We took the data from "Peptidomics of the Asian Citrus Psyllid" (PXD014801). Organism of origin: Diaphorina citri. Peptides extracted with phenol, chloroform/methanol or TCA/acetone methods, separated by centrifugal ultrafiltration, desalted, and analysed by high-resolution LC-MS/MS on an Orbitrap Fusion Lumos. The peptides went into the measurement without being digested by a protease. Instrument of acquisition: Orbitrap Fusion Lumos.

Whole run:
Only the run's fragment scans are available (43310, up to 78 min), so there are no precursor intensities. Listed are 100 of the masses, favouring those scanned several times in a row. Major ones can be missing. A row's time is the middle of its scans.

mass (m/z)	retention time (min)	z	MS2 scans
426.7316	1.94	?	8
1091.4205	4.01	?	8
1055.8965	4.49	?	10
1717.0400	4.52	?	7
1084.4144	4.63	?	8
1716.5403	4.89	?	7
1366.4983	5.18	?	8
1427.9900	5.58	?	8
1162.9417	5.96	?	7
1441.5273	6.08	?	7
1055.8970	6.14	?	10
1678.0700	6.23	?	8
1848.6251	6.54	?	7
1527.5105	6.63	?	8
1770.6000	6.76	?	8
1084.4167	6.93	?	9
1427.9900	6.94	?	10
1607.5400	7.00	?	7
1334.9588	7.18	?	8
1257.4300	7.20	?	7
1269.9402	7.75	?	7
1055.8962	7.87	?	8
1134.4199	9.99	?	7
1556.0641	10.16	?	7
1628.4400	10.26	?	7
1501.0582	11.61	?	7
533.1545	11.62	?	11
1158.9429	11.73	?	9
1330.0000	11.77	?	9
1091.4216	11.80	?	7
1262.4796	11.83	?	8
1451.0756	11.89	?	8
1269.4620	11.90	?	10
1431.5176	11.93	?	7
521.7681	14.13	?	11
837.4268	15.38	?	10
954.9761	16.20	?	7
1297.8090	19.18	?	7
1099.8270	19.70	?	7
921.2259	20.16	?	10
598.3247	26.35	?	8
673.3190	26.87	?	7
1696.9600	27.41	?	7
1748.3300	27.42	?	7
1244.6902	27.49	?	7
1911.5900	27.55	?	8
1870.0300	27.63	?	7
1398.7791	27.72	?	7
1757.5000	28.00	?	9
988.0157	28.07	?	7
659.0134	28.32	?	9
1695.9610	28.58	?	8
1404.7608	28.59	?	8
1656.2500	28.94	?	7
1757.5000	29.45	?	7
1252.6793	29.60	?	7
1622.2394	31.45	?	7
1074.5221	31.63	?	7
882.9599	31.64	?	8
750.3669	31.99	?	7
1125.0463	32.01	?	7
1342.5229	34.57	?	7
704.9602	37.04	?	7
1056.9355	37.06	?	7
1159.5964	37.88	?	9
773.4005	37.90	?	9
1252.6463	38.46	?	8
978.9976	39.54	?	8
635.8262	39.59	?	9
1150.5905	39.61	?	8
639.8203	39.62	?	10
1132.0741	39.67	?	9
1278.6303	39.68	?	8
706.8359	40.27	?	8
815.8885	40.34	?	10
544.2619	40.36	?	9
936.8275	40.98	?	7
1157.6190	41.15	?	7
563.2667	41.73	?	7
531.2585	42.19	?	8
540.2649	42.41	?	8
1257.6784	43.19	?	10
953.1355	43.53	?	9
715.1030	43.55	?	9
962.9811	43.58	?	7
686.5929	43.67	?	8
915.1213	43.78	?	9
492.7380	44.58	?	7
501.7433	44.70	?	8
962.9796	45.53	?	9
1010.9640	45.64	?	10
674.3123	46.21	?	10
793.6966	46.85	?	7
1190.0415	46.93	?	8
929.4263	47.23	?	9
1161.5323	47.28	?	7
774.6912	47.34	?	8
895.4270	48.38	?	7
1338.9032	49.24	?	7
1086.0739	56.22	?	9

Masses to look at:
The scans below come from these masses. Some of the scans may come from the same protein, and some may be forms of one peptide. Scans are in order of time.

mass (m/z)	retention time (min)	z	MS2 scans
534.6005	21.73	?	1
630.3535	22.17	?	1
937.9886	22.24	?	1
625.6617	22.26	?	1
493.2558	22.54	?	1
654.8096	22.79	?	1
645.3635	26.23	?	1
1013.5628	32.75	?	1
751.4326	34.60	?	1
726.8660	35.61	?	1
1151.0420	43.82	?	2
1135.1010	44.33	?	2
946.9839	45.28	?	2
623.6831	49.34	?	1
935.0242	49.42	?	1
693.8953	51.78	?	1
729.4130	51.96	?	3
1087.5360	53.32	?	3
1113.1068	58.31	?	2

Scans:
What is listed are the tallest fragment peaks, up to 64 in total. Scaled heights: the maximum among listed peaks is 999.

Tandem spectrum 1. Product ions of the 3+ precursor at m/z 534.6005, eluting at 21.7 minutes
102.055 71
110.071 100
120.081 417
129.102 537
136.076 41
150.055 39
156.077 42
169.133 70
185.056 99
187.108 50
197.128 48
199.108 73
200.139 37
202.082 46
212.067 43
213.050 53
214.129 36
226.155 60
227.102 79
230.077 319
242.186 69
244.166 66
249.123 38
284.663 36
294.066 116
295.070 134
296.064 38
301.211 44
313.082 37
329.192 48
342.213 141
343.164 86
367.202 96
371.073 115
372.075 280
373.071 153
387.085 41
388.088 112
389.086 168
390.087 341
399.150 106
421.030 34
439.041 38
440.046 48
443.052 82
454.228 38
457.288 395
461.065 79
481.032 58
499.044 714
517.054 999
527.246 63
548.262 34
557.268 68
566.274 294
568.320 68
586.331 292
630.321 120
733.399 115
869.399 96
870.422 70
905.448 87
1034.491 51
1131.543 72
Leading candidate: DNLKPEGDFEGRPK - very high, 99%
Source protein: Titin homolog (LOC103514197, A0A3Q0J3N5)
Ions assigned:
102.055  imm E
120.081  imm F
129.102  y1-H2O+
202.082  a2+
212.067  b2-H2O+
213.050  b2-NH3+
226.155  y2-H2O+
230.077  b2+
244.166  y2+
343.164  b3+
367.202  y6++
399.150  PEGD internal
454.228  b4-NH3+
457.288  y4+
557.268  y10-H2O++
566.274  y10++
586.331  y5+
630.321  y11++
733.399  y6+
869.399  b8+
905.448  y8+
1034.491  y9+
1131.543  y10+

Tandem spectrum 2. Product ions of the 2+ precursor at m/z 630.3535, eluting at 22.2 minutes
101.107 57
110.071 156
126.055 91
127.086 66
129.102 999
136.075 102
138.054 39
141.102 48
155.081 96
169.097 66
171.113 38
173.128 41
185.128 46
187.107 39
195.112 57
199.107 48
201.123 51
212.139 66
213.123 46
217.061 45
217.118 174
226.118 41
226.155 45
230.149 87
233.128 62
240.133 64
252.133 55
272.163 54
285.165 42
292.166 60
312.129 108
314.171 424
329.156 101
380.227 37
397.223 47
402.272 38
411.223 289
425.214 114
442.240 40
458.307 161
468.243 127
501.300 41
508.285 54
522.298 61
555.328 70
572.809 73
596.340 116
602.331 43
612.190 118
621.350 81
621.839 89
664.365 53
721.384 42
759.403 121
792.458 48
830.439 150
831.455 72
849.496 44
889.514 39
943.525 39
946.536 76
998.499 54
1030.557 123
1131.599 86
Leading candidate: KTSLAYKGPPPT - very high, 99%
Source protein: PDZ and LIM domain protein Zasp-like (LOC103515161, A0A3Q0J5H7)
Ions assigned:
101.107  a1+
127.086  GP-CO internal
136.075  imm Y
155.081  GP internal
173.128  SL-CO internal
185.128  LA internal
195.112  PP internal
199.107  y2-H2O+
201.123  SL internal
212.139  b2-H2O+
213.123  b2-NH3+
217.118  y2+
230.149  b2+
252.133  GPP internal
292.166  YK internal
314.171  y3+
380.227  KGPP internal
411.223  y4+
468.243  y5+
501.300  b5+
522.298  b10++
596.340  y6+
621.350  p-H2O++
621.839  p-NH3++
664.365  b6+
759.403  y7+
792.458  b7+
830.439  y8+
943.525  y9+
946.536  b9+
1030.557  y10+
1131.599  y11+

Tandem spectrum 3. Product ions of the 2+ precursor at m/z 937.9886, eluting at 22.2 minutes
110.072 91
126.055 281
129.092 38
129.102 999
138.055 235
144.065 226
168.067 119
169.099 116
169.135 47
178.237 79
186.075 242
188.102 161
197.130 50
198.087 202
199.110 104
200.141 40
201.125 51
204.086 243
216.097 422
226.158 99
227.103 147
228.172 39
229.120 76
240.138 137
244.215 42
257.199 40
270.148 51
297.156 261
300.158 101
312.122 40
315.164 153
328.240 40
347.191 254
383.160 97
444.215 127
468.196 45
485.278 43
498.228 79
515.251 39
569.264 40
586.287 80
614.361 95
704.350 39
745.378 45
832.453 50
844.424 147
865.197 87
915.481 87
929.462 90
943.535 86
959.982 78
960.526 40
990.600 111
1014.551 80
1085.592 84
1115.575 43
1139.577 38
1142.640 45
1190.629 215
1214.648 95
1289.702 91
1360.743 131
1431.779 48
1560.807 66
Leading candidate: NTVEAAVTEKKEEVKAE - very high, 99%
Source protein: Neurofilament heavy polypeptide (LOC103516499, A0A3Q0J881)
Ions assigned:
188.102  a2+
198.087  b2-H2O+
216.097  b2+
297.156  b3-H2O+
300.158  VEA internal
315.164  b3+
347.191  y3+
444.215  b4+
498.228  b5-NH3+
515.251  b5+
569.264  b6-NH3+
586.287  b6+
704.350  y6+
832.453  y7+
929.462  p-NH3++
960.526  y8+
1190.629  y10+
1289.702  y11+
1360.743  y12+
1431.779  y13+
1560.807  y14+

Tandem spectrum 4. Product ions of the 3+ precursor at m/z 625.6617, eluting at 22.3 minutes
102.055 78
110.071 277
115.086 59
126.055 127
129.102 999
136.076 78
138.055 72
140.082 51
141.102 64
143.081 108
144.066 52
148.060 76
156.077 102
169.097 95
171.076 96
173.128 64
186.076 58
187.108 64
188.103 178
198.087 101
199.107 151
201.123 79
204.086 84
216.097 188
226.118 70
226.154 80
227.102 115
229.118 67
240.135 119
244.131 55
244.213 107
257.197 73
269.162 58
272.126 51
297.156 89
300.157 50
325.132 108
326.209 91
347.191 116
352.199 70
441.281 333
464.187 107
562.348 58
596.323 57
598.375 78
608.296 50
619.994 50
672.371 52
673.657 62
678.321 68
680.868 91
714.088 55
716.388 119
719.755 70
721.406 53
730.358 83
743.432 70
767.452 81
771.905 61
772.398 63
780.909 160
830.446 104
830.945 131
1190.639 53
Leading candidate: NTVEAAVTEKKEEVKAE - high, 90%
Source protein: Neurofilament heavy polypeptide (LOC103516499, A0A3Q0J881)
Ions assigned:
102.055  imm E
148.060  y1+
188.103  a2+
198.087  b2-H2O+
216.097  b2+
272.126  EAA internal
297.156  b3-H2O+
300.157  VEA internal
347.191  y3+
680.868  y12++
716.388  y13++
771.905  y14-H2O++
772.398  y14-NH3++
780.909  y14++
830.446  y15++
830.945  y15++ isotope

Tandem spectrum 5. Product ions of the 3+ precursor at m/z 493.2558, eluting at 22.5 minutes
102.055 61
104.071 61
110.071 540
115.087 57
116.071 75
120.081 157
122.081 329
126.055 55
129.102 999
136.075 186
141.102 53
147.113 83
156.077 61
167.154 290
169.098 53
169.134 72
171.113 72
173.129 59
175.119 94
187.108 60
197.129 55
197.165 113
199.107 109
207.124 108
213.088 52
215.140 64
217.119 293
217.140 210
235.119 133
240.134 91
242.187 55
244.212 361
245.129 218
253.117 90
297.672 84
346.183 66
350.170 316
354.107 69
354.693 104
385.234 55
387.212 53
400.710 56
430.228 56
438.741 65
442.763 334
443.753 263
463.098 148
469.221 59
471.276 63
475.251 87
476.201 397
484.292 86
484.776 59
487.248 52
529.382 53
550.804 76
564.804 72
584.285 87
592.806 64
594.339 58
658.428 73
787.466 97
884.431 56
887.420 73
Leading candidate: KIGSAHNVSPHPFS - high, 90%
Source protein: PDZ and LIM domain protein Zasp-like (LOC103515161, A0A3Q0J5H7)
Ions assigned:
110.071  imm H
120.081  imm F
141.102  b3-H2O++
242.187  b2+
253.117  y2+
297.672  b6++
346.183  b7-NH3++
350.170  y3+
354.693  b7++
438.741  b9-H2O++
469.221  y4-H2O+
487.248  p-H2O+++
564.804  b11++
584.285  y5+
594.339  b6+
884.431  y8+

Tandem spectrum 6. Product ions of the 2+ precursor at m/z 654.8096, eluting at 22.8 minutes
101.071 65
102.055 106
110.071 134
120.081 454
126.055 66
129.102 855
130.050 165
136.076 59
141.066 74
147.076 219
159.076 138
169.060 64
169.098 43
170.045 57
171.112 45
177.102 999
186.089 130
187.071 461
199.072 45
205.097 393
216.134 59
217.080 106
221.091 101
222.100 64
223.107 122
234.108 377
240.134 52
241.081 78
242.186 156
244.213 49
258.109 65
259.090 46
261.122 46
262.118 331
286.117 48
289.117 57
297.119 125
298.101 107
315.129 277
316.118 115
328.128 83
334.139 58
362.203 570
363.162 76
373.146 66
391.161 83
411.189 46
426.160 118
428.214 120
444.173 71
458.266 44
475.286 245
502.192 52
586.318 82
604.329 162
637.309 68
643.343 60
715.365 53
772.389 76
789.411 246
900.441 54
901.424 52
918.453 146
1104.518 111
Leading candidate: GFGEEGQELKSQ - very high, 99%
Source protein: Calpain-A isoform X1 (LOC103508959, A0A1S3D0P2)
Ions assigned:
101.071  imm Q
102.055  imm E
120.081  imm F
130.050  y1-NH3+
147.076  y1+
159.076  GE-CO internal
169.060  GE-H2O internal
177.102  a2+
186.089  GQ internal
187.071  GE internal
205.097  b2+
216.134  KS internal
217.080  y2-NH3+
234.108  y2+
241.081  EE-H2O internal
242.186  LK internal
258.109  QE internal
259.090  EE internal
262.118  b3+
297.119  EGQ-H2O internal
315.129  EGQ internal
334.139  FGE internal
362.203  y3+
373.146  b4-H2O+
391.161  b4+
428.214  GQEL internal
444.173  EEGQ internal
475.286  y4+
502.192  b5-H2O+
586.318  y5-H2O+
604.329  y5+
715.365  y6-NH3+
772.389  y7-NH3+
789.411  y7+
900.441  y8-H2O+
901.424  y8-NH3+
918.453  y8+
1104.518  y10+

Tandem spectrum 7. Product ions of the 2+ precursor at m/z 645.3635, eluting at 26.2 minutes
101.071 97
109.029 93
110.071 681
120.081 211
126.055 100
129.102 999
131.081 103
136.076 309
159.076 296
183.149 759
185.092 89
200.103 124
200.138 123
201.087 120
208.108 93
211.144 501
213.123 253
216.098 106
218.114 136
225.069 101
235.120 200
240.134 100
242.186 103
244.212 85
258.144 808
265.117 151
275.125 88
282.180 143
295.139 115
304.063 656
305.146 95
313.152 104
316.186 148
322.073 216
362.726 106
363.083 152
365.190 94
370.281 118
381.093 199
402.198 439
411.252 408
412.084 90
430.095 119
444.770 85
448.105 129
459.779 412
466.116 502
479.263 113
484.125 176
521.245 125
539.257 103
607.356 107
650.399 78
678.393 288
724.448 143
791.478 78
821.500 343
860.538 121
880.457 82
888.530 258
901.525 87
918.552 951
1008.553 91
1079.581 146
Leading candidate: PLAKDLLHPSQA - very high, 99%
Source protein: 40S ribosomal protein S27 (LOC103510550, Q0PXY2)
Ions assigned:
101.071  imm Q
110.071  imm H
183.149  a2+
200.103  y2-H2O+
201.087  y2-NH3+
211.144  b2+
218.114  y2+
282.180  b3+
295.139  PSQ-H2O internal
305.146  y3+
313.152  PSQ internal
402.198  y4+
444.770  b8++
479.263  DLLH internal
521.245  y5-H2O+
539.257  y5+
860.538  a8+
880.457  y8+
888.530  b8+
1008.553  y9+
1079.581  y10+

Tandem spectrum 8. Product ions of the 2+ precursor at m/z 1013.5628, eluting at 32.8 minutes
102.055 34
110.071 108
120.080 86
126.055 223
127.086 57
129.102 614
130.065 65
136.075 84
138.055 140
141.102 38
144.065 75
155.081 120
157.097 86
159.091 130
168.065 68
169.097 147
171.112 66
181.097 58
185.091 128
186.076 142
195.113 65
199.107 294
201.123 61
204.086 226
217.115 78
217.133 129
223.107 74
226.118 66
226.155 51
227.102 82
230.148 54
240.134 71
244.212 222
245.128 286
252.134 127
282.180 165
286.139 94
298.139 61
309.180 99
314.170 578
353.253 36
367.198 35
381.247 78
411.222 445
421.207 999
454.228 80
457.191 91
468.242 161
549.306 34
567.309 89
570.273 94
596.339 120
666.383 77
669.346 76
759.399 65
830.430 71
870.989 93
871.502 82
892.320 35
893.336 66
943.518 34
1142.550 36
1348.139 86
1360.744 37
Compared with scan 2, this peptide measures about 766.42 Da heavier. Recurring here: that scan's y2+, y3+, y4+, y5+, y6+, y7+, y8+ and y9+.
Leading candidate: SPTPALVTKTSLAYKGPPPT - very high, 99%
Source protein: PDZ and LIM domain protein Zasp-like (LOC103515161, A0A3Q0J5H7)
Ions assigned:
102.055  y1-H2O+
136.075  imm Y
157.097  a2+
185.091  b2+
199.107  y2-H2O+
217.115  y2+
252.134  GPP internal
282.180  PAL internal
286.139  b3+
314.170  y3+
367.198  PTPA internal
381.247  PALV internal
411.222  y4+
454.228  b5+
468.242  y5+
549.306  b6-H2O+
567.309  b6+
596.339  y6+
666.383  b7+
759.399  y7+
830.430  y8+
870.989  y17++
943.518  y9+
1360.744  y13+

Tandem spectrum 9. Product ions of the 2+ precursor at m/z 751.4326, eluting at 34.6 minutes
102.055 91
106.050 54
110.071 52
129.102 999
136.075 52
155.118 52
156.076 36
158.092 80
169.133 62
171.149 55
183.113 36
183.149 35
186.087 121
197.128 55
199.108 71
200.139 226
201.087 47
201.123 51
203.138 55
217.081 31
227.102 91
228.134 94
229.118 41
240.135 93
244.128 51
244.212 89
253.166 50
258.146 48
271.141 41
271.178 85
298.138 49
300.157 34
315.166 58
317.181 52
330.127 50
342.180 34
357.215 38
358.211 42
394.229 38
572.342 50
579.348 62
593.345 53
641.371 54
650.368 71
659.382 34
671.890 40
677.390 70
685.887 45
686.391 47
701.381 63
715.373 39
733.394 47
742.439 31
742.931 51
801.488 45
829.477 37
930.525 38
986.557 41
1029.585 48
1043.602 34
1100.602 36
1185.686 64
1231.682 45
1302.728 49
Leading candidate: AKASTLEKSLGVNAL - very high, 99%
Source protein: Keratin-associated protein 5-3-like (LOC103514453, A0A1S3DA26) (or a close relative)
Ions assigned:
102.055  imm E
183.113  b2-NH3+
200.139  b2+
203.138  y2+
240.135  SLG-H2O internal
253.166  b3-H2O+
258.146  SLG internal
271.141  GVN internal
271.178  b3+
300.157  y3-NH3+
317.181  y3+
342.180  GVNA internal
357.215  SLGV internal
358.211  b4+
572.342  b6+
593.345  b12++
641.371  b13-H2O++
650.368  b13++
685.887  b14++
686.391  b14++ isotope
701.381  b7+
742.439  p-H2O++
742.931  p-NH3++
801.488  y8+
829.477  b8+
930.525  y9+
1029.585  b10+
1043.602  y10+
1185.686  b12+
1231.682  y12+
1302.728  y13+

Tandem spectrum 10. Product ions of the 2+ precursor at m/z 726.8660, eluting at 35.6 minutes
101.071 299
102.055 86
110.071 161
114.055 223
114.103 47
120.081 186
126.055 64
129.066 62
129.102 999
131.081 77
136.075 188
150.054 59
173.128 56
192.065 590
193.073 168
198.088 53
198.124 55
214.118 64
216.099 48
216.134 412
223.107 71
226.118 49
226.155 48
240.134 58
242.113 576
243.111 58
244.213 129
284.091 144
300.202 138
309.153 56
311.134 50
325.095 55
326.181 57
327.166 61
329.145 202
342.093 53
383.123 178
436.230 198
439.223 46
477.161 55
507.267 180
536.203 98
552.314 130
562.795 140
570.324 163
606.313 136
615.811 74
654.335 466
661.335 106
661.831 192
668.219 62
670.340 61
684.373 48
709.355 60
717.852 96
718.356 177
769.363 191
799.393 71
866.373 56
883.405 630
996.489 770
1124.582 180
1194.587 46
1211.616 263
Leading candidate: (ac)-AQSKLNDFAGRFG - very high, 99%
Source protein: Prohibitin (LOC103510840, A0A1S3D3S4)
Ions assigned:
101.071  imm Q
114.055  b1+
120.081  imm F
129.066  AG internal
198.088  QS-H2O internal
198.124  SK-H2O internal
214.118  a2+
216.099  QS internal
216.134  SK internal
223.107  y2+
242.113  b2+
311.134  b3-H2O+
329.145  b3+
436.230  y4+
507.267  y5+
552.314  b5-H2O+
562.795  y10++
570.324  b5+
606.313  y11++
615.811  b11++
654.335  y6+
661.335  y12-H2O++
661.831  y12-NH3++
670.340  y12++
684.373  b6+
717.852  p-H2O++
718.356  p-NH3++
769.363  y7+
799.393  b7+
866.373  y8-NH3+
883.405  y8+
996.489  y9+
1124.582  y10+
1194.587  y11-NH3+
1211.616  y11+

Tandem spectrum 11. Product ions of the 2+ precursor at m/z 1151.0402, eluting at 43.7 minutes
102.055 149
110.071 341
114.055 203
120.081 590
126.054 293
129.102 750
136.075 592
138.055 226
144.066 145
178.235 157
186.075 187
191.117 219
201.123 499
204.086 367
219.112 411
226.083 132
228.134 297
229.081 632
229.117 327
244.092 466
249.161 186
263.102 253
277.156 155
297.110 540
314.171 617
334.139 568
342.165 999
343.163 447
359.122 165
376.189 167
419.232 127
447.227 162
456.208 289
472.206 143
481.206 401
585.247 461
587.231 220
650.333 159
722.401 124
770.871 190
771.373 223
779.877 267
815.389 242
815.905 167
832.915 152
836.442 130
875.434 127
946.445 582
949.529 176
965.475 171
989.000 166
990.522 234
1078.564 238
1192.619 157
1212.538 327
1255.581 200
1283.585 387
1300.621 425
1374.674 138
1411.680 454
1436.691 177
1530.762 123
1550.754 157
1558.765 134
Leading candidate: (ac)-ADLNEDQVERAKFAFDIYD - very high, 99%
Source protein: Myosin light chain alkali (LOC103508000, A0A1S3CZ62)
Ions assigned:
102.055  imm E
114.055  b1+
120.081  imm F
136.075  imm Y
191.117  FA-CO internal
201.123  DL-CO internal
219.112  FA internal
226.083  NE-H2O internal
228.134  LN internal
229.081  b2+
229.117  DL internal
244.092  NE internal
249.161  IY-CO internal
263.102  FD internal
277.156  IY internal
297.110  y2+
314.171  a3+
334.139  AFD internal
342.165  b3+
343.163  DLN internal
359.122  NED internal
376.189  FDI internal
447.227  AFDI internal
456.208  b4+
472.206  DLNE internal
481.206  FAFD internal
585.247  b5+
770.871  b13-H2O++
771.373  b13-NH3++
779.877  b13++
815.389  b14++
946.445  b16++
1212.538  b10+
1283.585  b11+
1374.674  y11+
1411.680  b12+
1530.762  a13+
1558.765  b13+

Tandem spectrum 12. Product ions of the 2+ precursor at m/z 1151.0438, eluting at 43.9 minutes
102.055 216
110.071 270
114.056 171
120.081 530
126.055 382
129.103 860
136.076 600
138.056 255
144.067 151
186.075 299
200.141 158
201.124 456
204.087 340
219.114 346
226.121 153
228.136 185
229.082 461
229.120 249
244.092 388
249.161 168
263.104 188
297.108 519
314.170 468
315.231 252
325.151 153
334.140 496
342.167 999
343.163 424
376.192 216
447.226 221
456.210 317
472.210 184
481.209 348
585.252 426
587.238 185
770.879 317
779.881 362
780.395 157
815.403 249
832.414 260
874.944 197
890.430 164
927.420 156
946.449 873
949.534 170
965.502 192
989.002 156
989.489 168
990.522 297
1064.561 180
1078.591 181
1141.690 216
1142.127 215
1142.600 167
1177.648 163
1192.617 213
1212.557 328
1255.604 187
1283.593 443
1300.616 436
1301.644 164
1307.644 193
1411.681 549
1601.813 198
The same precursor as scan 11 and at about the same time. Recurring here: that scan's b5+, b10+, b11+, b12+, b13++, b14++, b16++ and y2+.
Leading candidate: (ac)-ADLNEDQVERAKFAFDIYD - very high, 99%
Source protein: Myosin light chain alkali (LOC103508000, A0A1S3CZ62)
Ions assigned:
102.055  imm E
114.056  b1+
120.081  imm F
136.076  imm Y
200.141  AK internal
201.124  DL-CO internal
219.114  FA internal
228.136  LN internal
229.082  b2+
229.120  DL internal
244.092  NE internal
263.104  FD internal
297.108  y2+
314.170  a3+
334.140  AFD internal
342.167  b3+
343.163  DLN internal
447.226  AFDI internal
456.210  b4+
481.209  FAFD internal
585.252  b5+
770.879  b13-H2O++
779.881  b13++
815.403  b14++
927.420  b8+
946.449  b16++
1212.557  b10+
1255.604  a11+
1283.593  b11+
1411.681  b12+
1601.813  y13+

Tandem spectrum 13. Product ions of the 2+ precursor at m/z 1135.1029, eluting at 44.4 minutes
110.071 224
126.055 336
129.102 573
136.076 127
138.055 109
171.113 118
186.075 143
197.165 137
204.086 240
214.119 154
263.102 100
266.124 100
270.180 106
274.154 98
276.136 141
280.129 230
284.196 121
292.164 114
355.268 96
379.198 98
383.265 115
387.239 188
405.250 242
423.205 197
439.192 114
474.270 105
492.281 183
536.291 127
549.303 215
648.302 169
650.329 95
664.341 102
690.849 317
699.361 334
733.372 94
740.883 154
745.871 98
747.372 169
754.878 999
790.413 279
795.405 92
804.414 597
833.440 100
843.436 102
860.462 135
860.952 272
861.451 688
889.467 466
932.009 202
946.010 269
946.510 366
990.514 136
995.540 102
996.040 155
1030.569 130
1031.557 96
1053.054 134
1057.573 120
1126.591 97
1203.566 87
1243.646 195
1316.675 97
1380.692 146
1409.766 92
Leading candidate: KYLSGPSGAPVGEHQVLGLVNF - very high, 99%
Source protein: Chorion class high-cysteine HCB protein 13-like (LOC103507681, A0A1S3CYF9)
Ions assigned:
110.071  imm H
136.076  imm Y
171.113  LG internal
214.119  VN internal
263.102  y2-NH3+
266.124  HQ internal
270.180  VLG internal
274.154  b2-H2O+
280.129  y2+
284.196  LGL internal
292.164  b2+
379.198  y3+
383.265  VLGL internal
387.239  b3-H2O+
405.250  b3+
474.270  b4-H2O+
492.281  b4+
549.303  b5+
690.849  b14++
745.871  b15-H2O++
754.878  b15++
790.413  b8+
795.405  b16-H2O++
804.414  b16++
843.436  b9-H2O+
860.952  b17++
861.451  b9+
889.467  b18++
946.010  b19++
946.510  b19++ isotope
995.540  b20++
996.040  b20++ isotope
1057.573  b11+
1126.591  p-NH3++
1380.692  b14+

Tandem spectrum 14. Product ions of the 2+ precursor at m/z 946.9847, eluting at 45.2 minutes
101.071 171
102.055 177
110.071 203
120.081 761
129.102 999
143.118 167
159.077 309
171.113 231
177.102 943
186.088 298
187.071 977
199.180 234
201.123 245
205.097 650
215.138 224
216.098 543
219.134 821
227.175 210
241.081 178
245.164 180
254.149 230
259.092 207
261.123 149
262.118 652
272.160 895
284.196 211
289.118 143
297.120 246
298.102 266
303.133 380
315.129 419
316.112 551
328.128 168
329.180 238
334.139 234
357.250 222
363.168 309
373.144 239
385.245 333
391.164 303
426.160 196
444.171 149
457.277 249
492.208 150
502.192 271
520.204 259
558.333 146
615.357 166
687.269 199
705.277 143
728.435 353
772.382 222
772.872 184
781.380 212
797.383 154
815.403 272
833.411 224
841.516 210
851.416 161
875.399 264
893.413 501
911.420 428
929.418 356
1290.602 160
Compared with scan 6, the neutral mass is about 584.35 Da heavier. The peaks in common include scan 6's b2+, b3+ and b4+.
Leading candidate: GFGEEGQELKSQLTGLLS - high, 90%
Source protein: Calpain-A isoform X1 (LOC103508959, A0A1S3D0P2)
Ions assigned:
101.071  imm Q
102.055  imm E
120.081  imm F
177.102  a2+
201.123  y2-H2O+
205.097  b2+
219.134  y2+
254.149  LTG-H2O internal
262.118  b3+
272.160  LTG internal
284.196  GLL internal
297.120  EGQ-H2O internal
298.102  GEE-H2O internal
315.129  EGQ internal
316.112  GEE internal
329.180  SQL internal
334.139  FGE internal
363.168  a4+
385.245  LTGL internal
391.164  b4+
444.171  EEGQ internal
457.277  LKSQ internal
492.208  a5+
502.192  b5-H2O+
520.204  b5+
687.269  b7-H2O+
705.277  b7+
772.382  b15-H2O++
772.872  b15-NH3++
781.380  b15++
1290.602  b12+

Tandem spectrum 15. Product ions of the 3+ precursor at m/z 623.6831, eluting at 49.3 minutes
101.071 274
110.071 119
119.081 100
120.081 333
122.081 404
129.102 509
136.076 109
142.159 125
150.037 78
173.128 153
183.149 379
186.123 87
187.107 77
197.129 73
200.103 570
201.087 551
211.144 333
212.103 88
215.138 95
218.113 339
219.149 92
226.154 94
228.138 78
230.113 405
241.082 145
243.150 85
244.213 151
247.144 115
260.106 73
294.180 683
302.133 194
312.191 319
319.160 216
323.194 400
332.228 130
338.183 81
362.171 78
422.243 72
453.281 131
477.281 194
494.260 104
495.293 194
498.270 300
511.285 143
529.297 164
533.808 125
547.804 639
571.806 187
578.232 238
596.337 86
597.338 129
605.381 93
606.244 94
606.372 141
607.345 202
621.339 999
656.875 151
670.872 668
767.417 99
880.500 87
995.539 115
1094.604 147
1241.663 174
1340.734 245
Leading candidate: SLHKLGMIDVFVPLTQA - very high, 99%
Source protein: Chorion class high-cysteine HCB protein 13-like (LOC103507681, A0A1S3CYF9)
Ions assigned:
101.071  imm Q
110.071  imm H
120.081  imm F
173.128  a2+
183.149  PL-CO internal
197.129  VP internal
200.103  y2-H2O+
201.087  y2-NH3+
211.144  PL internal
212.103  TQ-H2O internal
215.138  LT internal
218.113  y2+
219.149  VF-CO internal
230.113  TQ internal
247.144  VF internal
294.180  PLT-H2O internal
302.133  y3-NH3+
312.191  PLT internal
319.160  y3+
338.183  b3+
362.171  DVF internal
498.270  b9++
511.285  y5-H2O+
529.297  y5+
547.804  b10++
621.339  b11++
670.872  b12++
767.417  b7+
880.500  b8+
995.539  b9+
1094.604  b10+
1241.663  b11+
1340.734  b12+

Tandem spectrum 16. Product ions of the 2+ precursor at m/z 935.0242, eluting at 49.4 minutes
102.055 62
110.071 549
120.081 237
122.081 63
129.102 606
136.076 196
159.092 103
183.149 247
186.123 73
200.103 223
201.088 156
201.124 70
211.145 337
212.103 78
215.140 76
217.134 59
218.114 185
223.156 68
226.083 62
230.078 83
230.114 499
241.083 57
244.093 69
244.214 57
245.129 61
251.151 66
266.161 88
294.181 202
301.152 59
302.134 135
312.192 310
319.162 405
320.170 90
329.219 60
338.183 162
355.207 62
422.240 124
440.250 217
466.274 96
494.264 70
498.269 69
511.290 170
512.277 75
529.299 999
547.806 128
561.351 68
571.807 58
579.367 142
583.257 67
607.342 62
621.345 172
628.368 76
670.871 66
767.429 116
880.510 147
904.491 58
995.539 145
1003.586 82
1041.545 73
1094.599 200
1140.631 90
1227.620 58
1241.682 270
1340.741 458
Same neutral mass as scan 15, at another charge and at about the same time. Shared peaks include scan 15's b10++, b11+, b11++, b12+, b12++, y2+, y3+ and y5+.
Leading candidate: SLHKLGMIDVFVPLTQA - very high, 99%
Source protein: Chorion class high-cysteine HCB protein 13-like (LOC103507681, A0A1S3CYF9)
Ions assigned:
110.071  imm H
120.081  imm F
183.149  PL-CO internal
200.103  y2-H2O+
201.088  y2-NH3+
201.124  b2+
211.145  PL internal
212.103  TQ-H2O internal
215.140  LT internal
218.114  y2+
223.156  LH-CO internal
230.114  TQ internal
251.151  LH internal
266.161  HK internal
294.181  PLT-H2O internal
301.152  y3-H2O+
302.134  y3-NH3+
312.192  PLT internal
319.162  y3+
320.170  b3-H2O+
338.183  b3+
440.250  PLTQ internal
466.274  b4+
498.269  b9++
511.290  y5-H2O+
512.277  y5-NH3+
529.299  y5+
547.806  b10++
561.351  b5-H2O+
579.367  b5+
621.345  b11++
628.368  y6+
670.871  b12++
767.429  b7+
880.510  b8+
995.539  b9+
1094.599  b10+
1241.682  b11+
1340.741  b12+

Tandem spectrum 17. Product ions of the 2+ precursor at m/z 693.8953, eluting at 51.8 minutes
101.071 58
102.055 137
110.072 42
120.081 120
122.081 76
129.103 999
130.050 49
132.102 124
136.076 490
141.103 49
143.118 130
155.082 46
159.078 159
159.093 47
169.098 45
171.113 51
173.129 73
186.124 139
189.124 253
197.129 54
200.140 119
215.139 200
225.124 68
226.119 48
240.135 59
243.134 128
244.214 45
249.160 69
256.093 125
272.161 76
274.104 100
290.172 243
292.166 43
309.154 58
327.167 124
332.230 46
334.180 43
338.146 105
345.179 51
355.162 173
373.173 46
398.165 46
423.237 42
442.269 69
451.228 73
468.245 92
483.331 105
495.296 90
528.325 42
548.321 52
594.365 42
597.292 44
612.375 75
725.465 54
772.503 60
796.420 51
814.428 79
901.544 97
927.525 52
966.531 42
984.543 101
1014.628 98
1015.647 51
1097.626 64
Leading candidate: EGSVLEKALGLTGL - very high, 99%
Source protein: Keratin-associated protein 5-3-like (LOC103514453, A0A1S3DA26) (or a close relative)
Ions assigned:
102.055  a1+
132.102  y1+
159.078  a2+
171.113  y2-H2O+
189.124  y2+
256.093  b3-H2O+
272.161  y3-H2O+
274.104  b3+
290.172  y3+
345.179  a4+
355.162  b4-H2O+
373.173  b4+
442.269  y5-H2O+
468.245  b5-H2O+
597.292  b6-H2O+
772.503  y8+
796.420  b8-H2O+
814.428  b8+
901.544  y9+
927.525  b9+
966.531  b10-H2O+
984.543  b10+
1014.628  y10+
1097.626  b11+

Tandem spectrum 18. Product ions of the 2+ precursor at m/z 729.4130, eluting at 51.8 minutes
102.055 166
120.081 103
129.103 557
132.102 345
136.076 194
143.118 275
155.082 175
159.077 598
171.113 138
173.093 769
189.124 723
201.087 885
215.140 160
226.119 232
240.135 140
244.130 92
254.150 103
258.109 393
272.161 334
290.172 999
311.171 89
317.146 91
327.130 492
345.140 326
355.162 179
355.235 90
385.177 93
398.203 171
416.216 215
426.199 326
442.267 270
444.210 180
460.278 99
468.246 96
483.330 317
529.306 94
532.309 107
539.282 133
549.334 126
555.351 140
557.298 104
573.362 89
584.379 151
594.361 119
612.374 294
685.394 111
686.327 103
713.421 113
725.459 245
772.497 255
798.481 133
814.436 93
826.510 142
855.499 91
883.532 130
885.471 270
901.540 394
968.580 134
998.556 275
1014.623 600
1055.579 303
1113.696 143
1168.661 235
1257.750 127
Against scan 17, this peptide measures about 71.04 Da heavier. The peaks in common include that scan's y1+, y2+, y3+, y8+, y9+ and y10+. Shifted by that mass: scan 17's b3+ to 345.140 (b4+ here), b4+ to 444.210 (b5+ here), b8+ to 885.471 (b9+ here), b9+ to 998.556 (b10+ here), b10+ to 1055.579 (b11+ here).
Leading candidate: AEGSVLEKALGLTGL - very high, 99%
Source protein: Keratin-associated protein 5-3-like (LOC103514453, A0A1S3DA26) (or a close relative)
Ions assigned:
102.055  imm E
132.102  y1+
159.077  TG internal
171.113  y2-H2O+
173.093  a2+
189.124  y2+
201.087  b2+
215.140  LT internal
226.119  GSV-H2O internal
244.130  GSV internal
258.109  b3+
272.161  y3-H2O+
290.172  y3+
317.146  a4+
327.130  b4-H2O+
345.140  b4+
355.235  ALGL internal
416.216  a5+
426.199  b5-H2O+
442.267  y5-H2O+
444.210  b5+
460.278  y5+
539.282  b6-H2O+
555.351  y6-H2O+
557.298  b6+
573.362  y6+
772.497  y8+
814.436  b8+
883.532  y9-H2O+
885.471  b9+
901.540  y9+
998.556  b10+
1014.623  y10+
1055.579  b11+
1113.696  y11+
1168.661  b12+
1257.750  y13+

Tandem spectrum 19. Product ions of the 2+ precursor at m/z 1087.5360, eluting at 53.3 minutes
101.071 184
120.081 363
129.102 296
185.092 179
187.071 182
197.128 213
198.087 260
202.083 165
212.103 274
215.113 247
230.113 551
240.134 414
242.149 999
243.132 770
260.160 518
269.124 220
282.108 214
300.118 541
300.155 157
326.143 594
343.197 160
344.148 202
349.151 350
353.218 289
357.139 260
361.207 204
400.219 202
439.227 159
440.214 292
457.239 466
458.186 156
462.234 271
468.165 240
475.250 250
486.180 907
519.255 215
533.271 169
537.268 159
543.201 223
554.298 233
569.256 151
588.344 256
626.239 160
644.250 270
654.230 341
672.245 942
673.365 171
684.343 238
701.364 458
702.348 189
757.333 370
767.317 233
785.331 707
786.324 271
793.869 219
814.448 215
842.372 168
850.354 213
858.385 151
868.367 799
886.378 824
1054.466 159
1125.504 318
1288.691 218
Leading candidate: PSDGEGELTPAALSNFLGGTQL - very high, 99%
Source protein: Keratin-associated protein 5-3-like (LOC103514453, A0A1S3DA26) (or a close relative)
Ions assigned:
101.071  imm Q
120.081  imm F
185.092  b2+
187.071  GE internal
202.083  SN internal
212.103  TQ-H2O internal
230.113  TQ internal
240.134  PAA internal
242.149  y2-H2O+
243.132  y2-NH3+
260.160  y2+
282.108  b3-H2O+
300.118  b3+
300.155  GEL internal
343.197  y3-H2O+
349.151  SNF internal
353.218  PAAL internal
357.139  b4+
361.207  y3+
400.219  y4-H2O+
457.239  y5-H2O+
458.186  a5+
462.234  LSNF internal
475.250  y5+
486.180  b5+
543.201  b6+
644.250  a7+
654.230  b7-H2O+
672.245  b7+
757.333  a8+
767.317  b8-H2O+
785.331  b8+
858.385  a9+
868.367  b9-H2O+
886.378  b9+
1054.466  b11+
1125.504  b12+
1288.691  y13+

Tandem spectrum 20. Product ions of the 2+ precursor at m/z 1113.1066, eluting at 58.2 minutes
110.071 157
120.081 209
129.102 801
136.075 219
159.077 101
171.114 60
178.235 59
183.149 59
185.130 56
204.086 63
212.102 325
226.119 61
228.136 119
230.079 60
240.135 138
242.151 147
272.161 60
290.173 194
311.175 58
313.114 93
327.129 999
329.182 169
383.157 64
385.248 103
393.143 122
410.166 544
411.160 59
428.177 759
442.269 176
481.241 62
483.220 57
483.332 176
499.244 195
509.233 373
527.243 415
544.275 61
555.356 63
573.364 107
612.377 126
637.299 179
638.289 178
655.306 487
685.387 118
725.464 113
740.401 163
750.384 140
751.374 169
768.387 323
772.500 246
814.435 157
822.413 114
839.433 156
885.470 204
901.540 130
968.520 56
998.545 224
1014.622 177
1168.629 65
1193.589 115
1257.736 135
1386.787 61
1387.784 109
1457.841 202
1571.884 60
Compared with scan 18, this peptide measures about 767.39 Da heavier. Recurring here: that scan's y3+, y6+, y8+, y9+, y10+ and y13+.
Leading candidate: PNDTVQLAEGSVLEKALGLTGL - very high, 98%
Source protein: Keratin-associated protein 5-3-like (LOC103514453, A0A1S3DA26) (or a close relative)
Ions assigned:
159.077  TG internal
171.114  y2-H2O+
185.130  LA internal
212.102  b2+
228.136  VQ internal
230.079  ND internal
242.151  QL internal
272.161  y3-H2O+
290.173  y3+
311.175  TVQ-H2O internal
327.129  b3+
329.182  TVQ internal
385.248  y4-H2O+
410.166  b4-H2O+
428.177  b4+
442.269  y5-H2O+
509.233  b5-H2O+
527.243  b5+
555.356  y6-H2O+
573.364  y6+
637.299  b6-H2O+
638.289  b6-NH3+
655.306  b6+
685.387  y14-NH3++
740.401  a7+
750.384  b7-H2O+
751.374  b7-NH3+
768.387  b7+
772.500  y8+
822.413  b8-NH3+
839.433  b8+
901.540  y9+
968.520  b19++
998.545  y20-H2O++
1014.622  y10+
1193.589  b12-H2O+
1257.736  y13+
1386.787  y14+
1457.841  y15+

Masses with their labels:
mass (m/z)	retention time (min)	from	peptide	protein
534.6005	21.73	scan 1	DNLKPEGDFEGRPK	Titin homolog (A0A3Q0J3N5)
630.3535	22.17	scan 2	KTSLAYKGPPPT	PDZ and LIM domain protein Zasp-like (A0A3Q0J5H7)
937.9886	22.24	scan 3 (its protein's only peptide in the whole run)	NTVEAAVTEKKEEVKAE	Neurofilament heavy polypeptide (A0A3Q0J881) (rests on one peptide)
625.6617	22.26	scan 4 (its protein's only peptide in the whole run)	NTVEAAVTEKKEEVKAE	Neurofilament heavy polypeptide (A0A3Q0J881) (rests on one peptide)
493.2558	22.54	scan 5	KIGSAHNVSPHPFS	PDZ and LIM domain protein Zasp-like (A0A3Q0J5H7)
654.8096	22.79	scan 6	GFGEEGQELKSQ	Calpain-A isoform X1 (A0A1S3D0P2)
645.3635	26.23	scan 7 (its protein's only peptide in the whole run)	PLAKDLLHPSQA	40S ribosomal protein S27 (Q0PXY2) (rests on one peptide)
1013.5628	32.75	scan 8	SPTPALVTKTSLAYKGPPPT	PDZ and LIM domain protein Zasp-like (A0A3Q0J5H7)
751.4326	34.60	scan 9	AKASTLEKSLGVNAL	Keratin-associated protein 5-3-like (A0A1S3DA26) (or a close relative)
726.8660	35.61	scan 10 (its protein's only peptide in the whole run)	(ac)-AQSKLNDFAGRFG	Prohibitin (A0A1S3D3S4) (rests on one peptide)
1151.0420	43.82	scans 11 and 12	(ac)-ADLNEDQVERAKFAFDIYD	Myosin light chain alkali (A0A1S3CZ62)
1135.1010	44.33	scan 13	KYLSGPSGAPVGEHQVLGLVNF	Chorion class high-cysteine HCB protein 13-like (A0A1S3CYF9)
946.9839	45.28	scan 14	GFGEEGQELKSQLTGLLS	Calpain-A isoform X1 (A0A1S3D0P2)
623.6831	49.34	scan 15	SLHKLGMIDVFVPLTQA	Chorion class high-cysteine HCB protein 13-like (A0A1S3CYF9)
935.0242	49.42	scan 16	SLHKLGMIDVFVPLTQA	Chorion class high-cysteine HCB protein 13-like (A0A1S3CYF9)
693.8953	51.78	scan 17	EGSVLEKALGLTGL	Keratin-associated protein 5-3-like (A0A1S3DA26) (or a close relative)
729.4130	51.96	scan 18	AEGSVLEKALGLTGL	Keratin-associated protein 5-3-like (A0A1S3DA26) (or a close relative)
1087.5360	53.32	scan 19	PSDGEGELTPAALSNFLGGTQL	Keratin-associated protein 5-3-like (A0A1S3DA26) (or a close relative)
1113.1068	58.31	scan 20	PNDTVQLAEGSVLEKALGLTGL	Keratin-associated protein 5-3-like (A0A1S3DA26) (or a close relative)

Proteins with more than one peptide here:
- Scans 2, 5 and 8: 3 peptides of PDZ and LIM domain protein Zasp-like (LOC103515161, A0A3Q0J5H7). These scans cover residues 38-71 of its 1052 residues.
- Scans 6 and 14: 2 peptides of Calpain-A isoform X1 (LOC103508959, A0A1S3D0P2). These scans cover residues 2-19 of its 794 residues.
- Scans 9, 17, 18, 19 and 20: 5 peptides of Keratin-associated protein 5-3-like (LOC103514453, A0A1S3DA26). These scans cover residues 35-49, 70-91 and 112-133 of its 179 residues.
- Scans 13, 15 and 16: 2 peptides of Chorion class high-cysteine HCB protein 13-like (LOC103507681, A0A1S3CYF9). These scans cover residues 16-37 and 54-70 of its 104 residues.